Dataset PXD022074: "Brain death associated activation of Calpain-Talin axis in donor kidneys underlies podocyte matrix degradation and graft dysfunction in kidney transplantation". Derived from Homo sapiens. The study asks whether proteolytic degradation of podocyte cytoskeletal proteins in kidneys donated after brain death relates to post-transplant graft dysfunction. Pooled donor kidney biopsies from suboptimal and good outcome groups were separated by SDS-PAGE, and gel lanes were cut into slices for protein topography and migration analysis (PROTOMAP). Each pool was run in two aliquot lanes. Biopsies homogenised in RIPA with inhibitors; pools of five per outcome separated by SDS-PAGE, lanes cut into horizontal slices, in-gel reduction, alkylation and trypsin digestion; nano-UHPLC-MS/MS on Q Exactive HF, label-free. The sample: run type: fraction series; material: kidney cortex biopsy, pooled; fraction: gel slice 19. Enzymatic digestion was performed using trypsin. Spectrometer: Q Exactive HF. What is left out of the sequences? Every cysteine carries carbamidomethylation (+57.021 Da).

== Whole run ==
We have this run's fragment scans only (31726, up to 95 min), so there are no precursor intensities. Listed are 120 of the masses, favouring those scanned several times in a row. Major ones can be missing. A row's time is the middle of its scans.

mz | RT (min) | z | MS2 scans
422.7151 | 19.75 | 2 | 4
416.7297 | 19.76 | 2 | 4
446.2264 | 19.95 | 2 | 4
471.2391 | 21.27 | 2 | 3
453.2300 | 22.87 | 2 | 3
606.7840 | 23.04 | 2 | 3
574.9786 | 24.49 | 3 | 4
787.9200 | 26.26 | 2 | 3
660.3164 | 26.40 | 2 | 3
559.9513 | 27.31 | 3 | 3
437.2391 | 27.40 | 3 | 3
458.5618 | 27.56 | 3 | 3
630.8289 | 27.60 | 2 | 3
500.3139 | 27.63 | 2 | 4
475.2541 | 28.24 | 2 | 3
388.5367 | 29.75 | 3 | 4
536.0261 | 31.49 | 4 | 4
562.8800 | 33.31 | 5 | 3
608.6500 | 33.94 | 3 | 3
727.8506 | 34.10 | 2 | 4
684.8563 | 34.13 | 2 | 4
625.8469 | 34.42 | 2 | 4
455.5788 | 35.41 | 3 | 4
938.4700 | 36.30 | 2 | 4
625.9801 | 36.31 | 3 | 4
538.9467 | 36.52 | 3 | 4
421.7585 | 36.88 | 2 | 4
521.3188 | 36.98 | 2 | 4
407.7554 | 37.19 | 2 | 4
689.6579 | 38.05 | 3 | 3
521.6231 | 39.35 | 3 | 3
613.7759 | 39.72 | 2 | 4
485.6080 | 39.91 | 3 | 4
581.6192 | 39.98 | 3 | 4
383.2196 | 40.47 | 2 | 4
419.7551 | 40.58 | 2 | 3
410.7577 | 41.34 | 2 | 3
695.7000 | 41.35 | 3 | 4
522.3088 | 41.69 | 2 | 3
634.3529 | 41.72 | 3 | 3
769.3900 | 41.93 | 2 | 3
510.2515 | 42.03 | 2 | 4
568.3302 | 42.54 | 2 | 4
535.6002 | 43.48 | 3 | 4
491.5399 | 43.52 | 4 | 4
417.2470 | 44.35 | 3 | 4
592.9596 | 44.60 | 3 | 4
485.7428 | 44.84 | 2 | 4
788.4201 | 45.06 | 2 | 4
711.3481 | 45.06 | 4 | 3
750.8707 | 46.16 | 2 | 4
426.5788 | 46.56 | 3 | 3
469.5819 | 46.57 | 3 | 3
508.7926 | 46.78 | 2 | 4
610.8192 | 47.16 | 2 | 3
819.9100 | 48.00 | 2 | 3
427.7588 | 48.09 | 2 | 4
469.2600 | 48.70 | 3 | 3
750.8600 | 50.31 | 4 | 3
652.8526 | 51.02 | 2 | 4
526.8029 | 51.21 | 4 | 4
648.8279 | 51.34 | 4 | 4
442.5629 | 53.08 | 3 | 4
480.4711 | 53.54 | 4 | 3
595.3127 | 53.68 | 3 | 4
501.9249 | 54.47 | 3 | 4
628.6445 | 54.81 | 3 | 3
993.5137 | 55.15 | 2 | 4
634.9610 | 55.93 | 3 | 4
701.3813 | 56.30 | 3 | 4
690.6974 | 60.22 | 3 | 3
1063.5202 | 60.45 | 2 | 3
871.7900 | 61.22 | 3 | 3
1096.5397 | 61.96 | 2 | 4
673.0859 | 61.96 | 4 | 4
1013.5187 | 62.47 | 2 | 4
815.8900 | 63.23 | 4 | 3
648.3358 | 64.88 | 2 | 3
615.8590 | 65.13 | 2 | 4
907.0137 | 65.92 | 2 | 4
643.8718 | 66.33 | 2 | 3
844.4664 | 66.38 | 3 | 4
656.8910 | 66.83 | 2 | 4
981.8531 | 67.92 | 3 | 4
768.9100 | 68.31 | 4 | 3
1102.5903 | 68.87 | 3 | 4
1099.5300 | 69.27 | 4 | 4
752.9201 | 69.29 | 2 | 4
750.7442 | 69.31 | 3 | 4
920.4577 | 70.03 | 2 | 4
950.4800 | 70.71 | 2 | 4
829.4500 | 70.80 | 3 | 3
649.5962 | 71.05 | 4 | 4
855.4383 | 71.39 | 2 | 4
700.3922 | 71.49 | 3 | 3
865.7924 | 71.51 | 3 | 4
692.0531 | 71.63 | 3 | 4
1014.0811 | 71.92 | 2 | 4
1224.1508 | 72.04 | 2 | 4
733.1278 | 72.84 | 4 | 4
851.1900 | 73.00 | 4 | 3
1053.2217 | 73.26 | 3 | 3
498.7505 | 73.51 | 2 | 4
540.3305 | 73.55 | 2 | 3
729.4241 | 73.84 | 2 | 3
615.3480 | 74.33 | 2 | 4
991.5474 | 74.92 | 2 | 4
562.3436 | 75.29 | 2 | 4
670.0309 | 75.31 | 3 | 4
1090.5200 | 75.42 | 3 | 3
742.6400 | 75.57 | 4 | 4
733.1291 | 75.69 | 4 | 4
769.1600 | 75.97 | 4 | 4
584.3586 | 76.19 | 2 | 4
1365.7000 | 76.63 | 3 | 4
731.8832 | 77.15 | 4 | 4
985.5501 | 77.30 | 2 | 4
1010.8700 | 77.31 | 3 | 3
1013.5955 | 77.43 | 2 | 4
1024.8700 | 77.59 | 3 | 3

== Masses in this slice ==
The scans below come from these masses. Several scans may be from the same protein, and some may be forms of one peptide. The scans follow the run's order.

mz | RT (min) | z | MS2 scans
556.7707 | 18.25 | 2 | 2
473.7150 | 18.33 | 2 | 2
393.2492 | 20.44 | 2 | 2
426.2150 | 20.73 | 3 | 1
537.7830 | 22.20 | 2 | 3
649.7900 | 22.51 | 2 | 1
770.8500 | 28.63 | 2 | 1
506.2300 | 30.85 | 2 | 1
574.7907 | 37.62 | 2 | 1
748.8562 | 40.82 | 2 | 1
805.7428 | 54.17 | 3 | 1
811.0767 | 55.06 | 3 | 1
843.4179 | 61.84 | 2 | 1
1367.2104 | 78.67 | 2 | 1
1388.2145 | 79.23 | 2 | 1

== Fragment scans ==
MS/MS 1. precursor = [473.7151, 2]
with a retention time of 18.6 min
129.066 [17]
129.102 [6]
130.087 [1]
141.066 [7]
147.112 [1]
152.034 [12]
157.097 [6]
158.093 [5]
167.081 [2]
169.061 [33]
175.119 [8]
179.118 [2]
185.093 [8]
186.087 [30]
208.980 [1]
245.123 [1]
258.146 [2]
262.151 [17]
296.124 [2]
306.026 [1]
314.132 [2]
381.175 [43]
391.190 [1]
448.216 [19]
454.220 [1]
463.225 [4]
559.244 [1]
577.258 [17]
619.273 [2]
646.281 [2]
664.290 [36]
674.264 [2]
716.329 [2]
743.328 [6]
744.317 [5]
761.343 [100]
Call: GQPSEGESR [confident]
Matched peaks:
175.119: y1
262.151: y2
391.190: y3
448.216: y4
577.258: y5
664.290: y6
761.343: y7
381.175: y7^2+
186.087: b2
245.123: y2-NH3
559.244: y5-H2O
646.281: y6-H2O
743.328: y7-H2O
744.317: y7-NH3
169.061: b2-NH3
158.093: a2
157.097: internal PS-CO
167.081: internal PS-H2O
185.093: internal PS
296.124: internal PSE-H2O
314.132: internal PSE

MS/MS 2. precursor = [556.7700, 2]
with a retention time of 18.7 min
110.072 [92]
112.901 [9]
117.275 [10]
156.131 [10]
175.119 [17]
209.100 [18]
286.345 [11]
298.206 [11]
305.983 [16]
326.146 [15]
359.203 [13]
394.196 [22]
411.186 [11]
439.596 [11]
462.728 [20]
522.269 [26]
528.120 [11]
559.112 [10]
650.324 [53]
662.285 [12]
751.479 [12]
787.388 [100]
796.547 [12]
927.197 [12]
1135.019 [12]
Call: TSHHQYPSR [fairly confident]
Matched peaks:
175.119: y1
359.203: y3
522.269: y4
650.324: y5
787.388: y6
394.196: y6^2+
462.728: y7^2+
326.146: b3
110.072: immonium H

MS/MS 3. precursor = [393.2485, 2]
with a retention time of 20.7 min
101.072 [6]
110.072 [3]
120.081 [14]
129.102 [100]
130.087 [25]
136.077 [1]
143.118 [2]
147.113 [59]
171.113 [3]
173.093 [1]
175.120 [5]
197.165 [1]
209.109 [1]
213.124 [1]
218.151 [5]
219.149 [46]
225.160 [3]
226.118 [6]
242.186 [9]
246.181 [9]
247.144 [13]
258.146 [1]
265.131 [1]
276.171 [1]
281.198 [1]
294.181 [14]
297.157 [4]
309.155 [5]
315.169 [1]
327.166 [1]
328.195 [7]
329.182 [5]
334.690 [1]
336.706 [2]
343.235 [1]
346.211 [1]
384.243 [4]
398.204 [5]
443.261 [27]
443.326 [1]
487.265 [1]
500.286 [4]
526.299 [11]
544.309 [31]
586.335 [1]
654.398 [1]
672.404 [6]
Call: LKTPQAK [confident]
Matched peaks:
147.113: y1
218.151: y2
346.211: y3
443.261: y4
544.309: y5
672.404: y6
336.706: y6^2+
242.186: b2
343.235: b3
129.102: y1-H2O
130.087: y1-NH3
329.182: y3-NH3
526.299: y5-H2O
654.398: y6-H2O
328.195: y6-NH3^2+
225.160: b2-NH3
384.243: parent-H2O^2+
226.118: internal PQ
297.157: internal PQA
309.155: internal TPQ-H2O
327.166: internal TPQ
398.204: internal TPQA
101.072: immonium Q

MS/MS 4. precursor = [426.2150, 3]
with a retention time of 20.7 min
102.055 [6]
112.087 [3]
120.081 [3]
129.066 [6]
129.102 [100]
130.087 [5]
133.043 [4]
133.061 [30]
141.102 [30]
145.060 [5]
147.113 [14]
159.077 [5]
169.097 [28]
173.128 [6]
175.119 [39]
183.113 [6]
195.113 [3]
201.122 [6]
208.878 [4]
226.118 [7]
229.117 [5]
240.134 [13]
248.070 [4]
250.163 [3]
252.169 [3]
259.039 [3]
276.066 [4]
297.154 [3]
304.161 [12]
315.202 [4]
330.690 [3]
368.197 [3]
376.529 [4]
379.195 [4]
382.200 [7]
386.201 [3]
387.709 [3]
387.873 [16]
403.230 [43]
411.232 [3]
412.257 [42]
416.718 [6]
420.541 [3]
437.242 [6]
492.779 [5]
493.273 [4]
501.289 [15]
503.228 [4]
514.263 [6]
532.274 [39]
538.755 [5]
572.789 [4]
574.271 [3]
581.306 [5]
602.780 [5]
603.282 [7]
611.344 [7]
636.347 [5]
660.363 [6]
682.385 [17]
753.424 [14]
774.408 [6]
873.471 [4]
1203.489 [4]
Call: DCKVNKEVER [confident]
Matched peaks:
175.119: y1
304.161: y2
403.230: y3
532.274: y4
660.363: y5
330.690: y5^2+
774.408: y6
387.709: y6^2+
873.471: y7
437.242: y7^2+
501.289: y8^2+
581.306: y9^2+
387.873: y9^3+
276.066: b2
503.228: b4
386.201: y3-NH3
514.263: y4-H2O
379.195: y6-NH3^2+
492.779: y8-NH3^2+
572.789: y9-NH3^2+
248.070: a2
420.541: parent-NH3^3+
102.055: immonium E
112.087: immonium R-NH3
133.043: immonium C(cam)

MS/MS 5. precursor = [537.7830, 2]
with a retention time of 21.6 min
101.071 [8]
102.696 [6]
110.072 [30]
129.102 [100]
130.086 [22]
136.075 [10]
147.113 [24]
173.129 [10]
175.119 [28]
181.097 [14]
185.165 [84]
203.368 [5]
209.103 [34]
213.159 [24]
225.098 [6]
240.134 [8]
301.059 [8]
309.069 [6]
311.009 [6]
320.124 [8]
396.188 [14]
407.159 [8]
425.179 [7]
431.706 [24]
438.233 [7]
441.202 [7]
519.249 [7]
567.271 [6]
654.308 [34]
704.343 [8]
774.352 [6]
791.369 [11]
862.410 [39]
Call: VIAHSEYQK [confident]
Matched peaks:
147.113: y1
438.233: y3
567.271: y4
654.308: y5
791.369: y6
396.188: y6^2+
862.410: y7
431.706: y7^2+
213.159: b2
129.102: y1-H2O
130.086: y1-NH3
185.165: a2
209.103: internal AH
225.098: internal HS
425.179: internal AHSE
101.071: immonium Q
110.072: immonium H
136.075: immonium Y

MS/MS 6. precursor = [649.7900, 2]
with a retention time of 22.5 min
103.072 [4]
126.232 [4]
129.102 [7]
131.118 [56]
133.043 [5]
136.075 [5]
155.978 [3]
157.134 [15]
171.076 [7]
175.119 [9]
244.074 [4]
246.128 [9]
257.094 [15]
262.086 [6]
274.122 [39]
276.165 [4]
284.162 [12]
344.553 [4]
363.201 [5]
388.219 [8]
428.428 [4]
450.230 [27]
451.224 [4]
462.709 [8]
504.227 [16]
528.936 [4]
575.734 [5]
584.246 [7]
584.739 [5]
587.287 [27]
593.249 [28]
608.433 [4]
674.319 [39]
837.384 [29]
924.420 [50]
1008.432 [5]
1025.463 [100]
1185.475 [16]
Call: LCTSYSHSSTR [fairly confident]
Matched peaks:
175.119: y1
276.165: y2
363.201: y3
450.230: y4
587.287: y5
674.319: y6
837.384: y7
924.420: y8
462.709: y8^2+
1025.463: y9
593.249: y10^2+
274.122: b2
1008.432: y9-NH3
504.227: y9-H2O^2+
584.246: y10-H2O^2+
584.739: y10-NH3^2+
246.128: a2
244.074: internal CT-H2O
262.086: internal CT
133.043: immonium C(cam)
136.075: immonium Y

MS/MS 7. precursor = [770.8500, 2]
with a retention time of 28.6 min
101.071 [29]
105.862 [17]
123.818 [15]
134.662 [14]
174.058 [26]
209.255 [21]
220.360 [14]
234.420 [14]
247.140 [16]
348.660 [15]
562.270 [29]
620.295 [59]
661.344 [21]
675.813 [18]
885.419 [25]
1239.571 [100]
Call: (ac)-MQPQESHVHYSR [fairly confident]
Matched peaks:
562.270: y4
661.344: y5
885.419: y7
1239.571: y10
620.295: y10^2+
174.058: b1
675.813: y11-NH3^2+
101.071: immonium Q

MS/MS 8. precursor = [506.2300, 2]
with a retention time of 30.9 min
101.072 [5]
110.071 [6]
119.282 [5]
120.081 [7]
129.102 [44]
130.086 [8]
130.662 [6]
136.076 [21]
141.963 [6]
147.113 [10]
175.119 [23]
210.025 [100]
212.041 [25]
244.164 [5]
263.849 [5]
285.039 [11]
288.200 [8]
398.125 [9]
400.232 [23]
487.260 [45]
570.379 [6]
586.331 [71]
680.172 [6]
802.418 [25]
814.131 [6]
Call: no peptide assigned

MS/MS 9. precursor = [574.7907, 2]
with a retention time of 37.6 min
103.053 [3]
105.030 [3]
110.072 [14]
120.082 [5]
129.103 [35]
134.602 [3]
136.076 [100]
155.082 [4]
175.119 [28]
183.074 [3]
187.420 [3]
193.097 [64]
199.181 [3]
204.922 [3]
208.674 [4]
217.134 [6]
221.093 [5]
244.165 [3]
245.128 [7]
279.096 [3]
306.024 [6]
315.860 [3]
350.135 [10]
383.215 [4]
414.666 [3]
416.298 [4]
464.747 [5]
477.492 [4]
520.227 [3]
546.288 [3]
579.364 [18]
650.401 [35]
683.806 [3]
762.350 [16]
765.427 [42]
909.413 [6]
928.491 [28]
Call: GYYDAYLKR [confident]
Matched peaks:
175.119: y1
416.298: y3
579.364: y4
650.401: y5
765.427: y6
383.215: y6^2+
928.491: y7
464.747: y7^2+
546.288: y8^2+
221.093: b2
193.097: a2
279.096: internal YD
350.135: internal YDA
136.076: immonium Y

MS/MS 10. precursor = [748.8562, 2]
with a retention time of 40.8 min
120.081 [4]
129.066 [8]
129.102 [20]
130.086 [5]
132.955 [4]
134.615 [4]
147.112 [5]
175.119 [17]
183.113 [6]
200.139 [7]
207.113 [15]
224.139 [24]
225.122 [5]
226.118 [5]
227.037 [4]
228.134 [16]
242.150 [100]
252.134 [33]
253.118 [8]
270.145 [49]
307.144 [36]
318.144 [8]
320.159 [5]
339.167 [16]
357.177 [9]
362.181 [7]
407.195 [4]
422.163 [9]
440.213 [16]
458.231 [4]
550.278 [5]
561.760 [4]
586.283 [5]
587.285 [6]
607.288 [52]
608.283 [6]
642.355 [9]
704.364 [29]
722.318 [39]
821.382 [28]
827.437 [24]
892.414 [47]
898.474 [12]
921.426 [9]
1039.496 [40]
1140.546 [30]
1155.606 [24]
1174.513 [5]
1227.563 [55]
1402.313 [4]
Call: (ac)-NLSTFAVDGKDCK [leaning]
Matched peaks:
147.112: y1
307.144: y2
422.163: y3
607.288: y5
722.318: y6
821.382: y7
892.414: y8
1039.496: y9
1140.546: y10
1227.563: y11
270.145: b2
357.177: b3
458.231: b4
129.102: y1-H2O
130.086: y1-NH3
561.760: y10-H2O^2+
252.134: b2-H2O
253.118: b2-NH3
339.167: b3-H2O
440.213: b4-H2O
587.285: b5-H2O
129.066: a1
242.150: a2
320.159: internal TFA
407.195: internal STFA
120.081: immonium F

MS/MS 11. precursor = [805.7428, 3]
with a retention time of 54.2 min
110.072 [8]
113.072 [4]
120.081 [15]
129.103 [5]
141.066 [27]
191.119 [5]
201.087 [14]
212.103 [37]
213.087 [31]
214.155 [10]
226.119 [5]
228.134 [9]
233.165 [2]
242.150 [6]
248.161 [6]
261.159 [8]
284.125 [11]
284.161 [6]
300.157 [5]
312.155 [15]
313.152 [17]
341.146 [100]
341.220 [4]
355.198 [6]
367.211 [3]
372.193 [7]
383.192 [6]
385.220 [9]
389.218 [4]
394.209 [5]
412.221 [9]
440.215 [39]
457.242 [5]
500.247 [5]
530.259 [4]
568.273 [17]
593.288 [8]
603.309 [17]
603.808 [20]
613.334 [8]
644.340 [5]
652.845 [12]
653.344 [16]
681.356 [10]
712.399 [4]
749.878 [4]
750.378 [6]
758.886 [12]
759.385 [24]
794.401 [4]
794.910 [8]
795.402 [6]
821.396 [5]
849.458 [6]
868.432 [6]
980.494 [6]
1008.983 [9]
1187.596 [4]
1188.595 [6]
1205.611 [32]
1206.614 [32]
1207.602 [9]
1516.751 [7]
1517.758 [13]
Call: (+26)-GGAEVQIFAPDVPQMHVIDHTK [fairly confident]
Matched peaks:
248.161: y2
385.220: y3
500.247: y4
613.334: y5
712.399: y6
849.458: y7
980.494: y8
1205.611: y10
603.309: y10^2+
652.845: y11^2+
1516.751: y13
758.886: y13^2+
794.401: y14^2+
141.066: b2
212.103: b3
341.146: b4
440.215: b5
568.273: b6
681.356: b7
129.103: y1-H2O
367.211: y3-H2O
1187.596: y10-H2O
749.878: y13-H2O^2+
113.072: a2
313.152: a4
412.221: a5
201.087: internal AE
213.087: internal PD
214.155: internal QI-CO
226.119: internal PQ
228.134: internal VQ
233.165: internal IF-CO
242.150: internal QI
261.159: internal IF
284.125: internal APD
300.157: internal AEV
312.155: internal PDV
341.220: internal VQI
383.192: internal APDV
389.218: internal QIF
593.288: internal PQMHV
110.072: immonium H
120.081: immonium F
603.808: y10^2+ isotope
653.344: y11^2+ isotope
750.378: y13-H2O^2+ isotope
794.910: y14^2+ isotope
1206.614: y10 isotope
1517.758: y13 isotope

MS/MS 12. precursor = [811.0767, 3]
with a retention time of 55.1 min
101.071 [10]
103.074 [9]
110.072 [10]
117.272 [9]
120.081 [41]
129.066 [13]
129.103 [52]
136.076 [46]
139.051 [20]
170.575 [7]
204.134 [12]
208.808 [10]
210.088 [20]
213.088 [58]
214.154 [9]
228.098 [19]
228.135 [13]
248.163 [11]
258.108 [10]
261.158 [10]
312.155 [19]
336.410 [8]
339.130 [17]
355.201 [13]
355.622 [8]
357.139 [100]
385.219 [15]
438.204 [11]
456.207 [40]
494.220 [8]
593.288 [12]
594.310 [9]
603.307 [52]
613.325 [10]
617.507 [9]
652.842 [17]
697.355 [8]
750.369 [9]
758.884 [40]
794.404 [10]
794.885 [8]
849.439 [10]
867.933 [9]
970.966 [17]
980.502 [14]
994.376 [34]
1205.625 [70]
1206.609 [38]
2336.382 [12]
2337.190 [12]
Compared with scan 11, this peptide measures about 16.00 Da heavier. Shared peaks include scan 11's y3, y5, y8, y10, y10^2+, y11^2+, y13^2+ and y14^2+. Shifted by that mass: that scan's b3 to 228.098, b4 to 357.139, b5 to 456.207, b7 to 697.355.
Call: (ac)-GGAEVQIFAPDVPQMHVIDHTK [leaning]
Matched peaks:
248.163: y2
385.219: y3
613.325: y5
980.502: y8
1205.625: y10
603.307: y10^2+
652.842: y11^2+
758.884: y13^2+
794.404: y14^2+
867.933: y15^2+
228.098: b3
357.139: b4
456.207: b5
697.355: b7
129.103: y1-H2O
594.310: y10-H2O^2+
750.369: y13-NH3^2+
139.051: b2-H2O
210.088: b3-H2O
339.130: b4-H2O
438.204: b5-H2O
129.066: a2
213.088: internal PD
228.135: internal VQ
258.108: internal GAE
261.158: internal IF
312.155: internal PDV
494.220: internal PQMH
593.288: internal PQMHV
101.071: immonium Q
110.072: immonium H
120.081: immonium F

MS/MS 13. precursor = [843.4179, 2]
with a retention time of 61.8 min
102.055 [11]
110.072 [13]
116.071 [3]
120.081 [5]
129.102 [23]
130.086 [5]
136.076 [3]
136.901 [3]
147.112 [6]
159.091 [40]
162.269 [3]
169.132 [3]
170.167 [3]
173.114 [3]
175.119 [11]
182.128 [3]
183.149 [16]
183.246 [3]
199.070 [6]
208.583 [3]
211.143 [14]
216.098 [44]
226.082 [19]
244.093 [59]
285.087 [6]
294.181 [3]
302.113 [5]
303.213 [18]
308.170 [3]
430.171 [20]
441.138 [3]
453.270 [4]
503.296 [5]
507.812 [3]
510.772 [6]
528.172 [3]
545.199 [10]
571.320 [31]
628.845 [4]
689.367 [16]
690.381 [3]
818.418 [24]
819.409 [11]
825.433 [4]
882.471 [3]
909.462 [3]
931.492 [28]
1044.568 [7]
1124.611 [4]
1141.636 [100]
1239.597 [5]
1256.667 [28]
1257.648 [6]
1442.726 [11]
Call: NEWDPIIEWAEKR [confident]
Matched peaks:
175.119: y1
303.213: y2
503.296: y4
689.367: y5
818.418: y6
931.492: y7
1044.568: y8
1141.636: y9
571.320: y9^2+
1256.667: y10
628.845: y10^2+
1442.726: y11
244.093: b2
430.171: b3
545.199: b4
1124.611: y9-NH3
226.082: b2-H2O
528.172: b4-NH3
216.098: a2
183.149: internal PI-CO
211.143: internal PI
302.113: internal WD
453.270: internal PIIE
102.055: immonium E
159.091: immonium W

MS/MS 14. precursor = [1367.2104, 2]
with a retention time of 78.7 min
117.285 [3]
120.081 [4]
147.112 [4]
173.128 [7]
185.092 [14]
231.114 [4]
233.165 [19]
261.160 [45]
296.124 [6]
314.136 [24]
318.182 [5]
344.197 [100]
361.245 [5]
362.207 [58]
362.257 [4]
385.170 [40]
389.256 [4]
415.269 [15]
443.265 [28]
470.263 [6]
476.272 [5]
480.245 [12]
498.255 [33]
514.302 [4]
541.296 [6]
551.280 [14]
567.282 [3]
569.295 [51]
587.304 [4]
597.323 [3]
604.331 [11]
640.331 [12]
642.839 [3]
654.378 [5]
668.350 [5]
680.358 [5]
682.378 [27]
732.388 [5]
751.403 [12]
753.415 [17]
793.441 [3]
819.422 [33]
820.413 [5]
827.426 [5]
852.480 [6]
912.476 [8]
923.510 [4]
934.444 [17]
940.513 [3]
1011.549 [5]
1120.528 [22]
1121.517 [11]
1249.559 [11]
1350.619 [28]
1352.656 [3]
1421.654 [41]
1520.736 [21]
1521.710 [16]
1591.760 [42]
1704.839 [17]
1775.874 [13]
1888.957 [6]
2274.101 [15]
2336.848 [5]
Call: LFTVPSEALAIAVATEWDSQQDTIK [fairly confident]
Matched peaks:
147.112: y1
361.245: y3
476.272: y4
604.331: y5
732.388: y6
819.422: y7
934.444: y8
1120.528: y9
1249.559: y10
1350.619: y11
1421.654: y12
1520.736: y13
1591.760: y14
1704.839: y15
1775.874: y16
1888.957: y17
261.160: b2
362.207: b3
587.304: y5-NH3
344.197: b3-H2O
443.265: b4-H2O
827.426: b8-H2O
940.513: b9-H2O
1011.549: b10-H2O
233.165: a2
185.092: internal PS
296.124: internal PSE-H2O
314.136: internal PSE
385.170: internal PSEA
498.255: internal PSEAL
569.295: internal PSEALA
120.081: immonium F

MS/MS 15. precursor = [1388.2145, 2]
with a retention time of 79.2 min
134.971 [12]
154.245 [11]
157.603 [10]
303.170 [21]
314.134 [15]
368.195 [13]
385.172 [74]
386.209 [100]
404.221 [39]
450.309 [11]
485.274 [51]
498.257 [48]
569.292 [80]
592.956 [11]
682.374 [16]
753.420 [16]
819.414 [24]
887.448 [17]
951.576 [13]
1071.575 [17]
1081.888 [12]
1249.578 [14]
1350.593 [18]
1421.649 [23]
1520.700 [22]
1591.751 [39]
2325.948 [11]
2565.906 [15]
Call: (ac)-LFTVPSEALAIAVATEWDSQQDTIK [tentative]
Matched peaks:
819.414: y7
1249.578: y10
1350.593: y11
1421.649: y12
1520.700: y13
1591.751: y14
303.170: b2
404.221: b3
887.448: b8
1071.575: b10
386.209: b3-H2O
485.274: b4-H2O
314.134: internal PSE
385.172: internal PSEA
498.257: internal PSEAL
569.292: internal PSEALA

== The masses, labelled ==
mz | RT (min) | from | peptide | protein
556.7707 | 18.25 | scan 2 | TSHHQYPSR | AIG1
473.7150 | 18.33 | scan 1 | GQPSEGESR | GATD3
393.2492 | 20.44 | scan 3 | LKTPQAK | ATPAF2
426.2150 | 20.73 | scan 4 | DCKVNKEVER | GATD3
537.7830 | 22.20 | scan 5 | VIAHSEYQK | MTHFS
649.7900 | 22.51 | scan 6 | LCTSYSHSSTR | GOSR1
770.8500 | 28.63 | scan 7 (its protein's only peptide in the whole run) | (ac)-MQPQESHVHYSR | SMIM1 (rests on one peptide)
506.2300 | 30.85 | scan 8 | unassigned | -
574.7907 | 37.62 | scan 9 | GYYDAYLKR | MTHFS
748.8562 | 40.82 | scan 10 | (ac)-NLSTFAVDGKDCK (uncertain) | GATD3, if the peptide is right
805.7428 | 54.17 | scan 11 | (+26)-GGAEVQIFAPDVPQMHVIDHTK | GATD3
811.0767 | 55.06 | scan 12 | (ac)-GGAEVQIFAPDVPQMHVIDHTK (uncertain) | GATD3, if the peptide is right
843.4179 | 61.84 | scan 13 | NEWDPIIEWAEKR | ATPAF2
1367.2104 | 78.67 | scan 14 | LFTVPSEALAIAVATEWDSQQDTIK | ATPAF2
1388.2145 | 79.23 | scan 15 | (ac)-LFTVPSEALAIAVATEWDSQQDTIK (only a guess) | ATPAF2, if the peptide is right

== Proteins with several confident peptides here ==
- Scans 1, 4 and 11: 3 peptides of Glutamine amidotransferase-like class 1 domain-containing protein 3, mitochondrial (GATD3, P0DPI2). These scans cover residues 73-103 and 152-161 of its 268 residues. Scans 10 and 12 may belong here too.
- Scans 3, 13 and 14: 3 peptides of ATP synthase mitochondrial F1 complex assembly factor 2 (ATPAF2, Q8N5M1). These scans cover residues 71-102 and 156-168 of its 289 residues. Scan 15 may belong here too.
- Scans 5 and 9: 2 peptides of 5-formyltetrahydrofolate cyclo-ligase (MTHFS, P49914). These scans cover residues 40-48 and 151-159 of its 203 residues.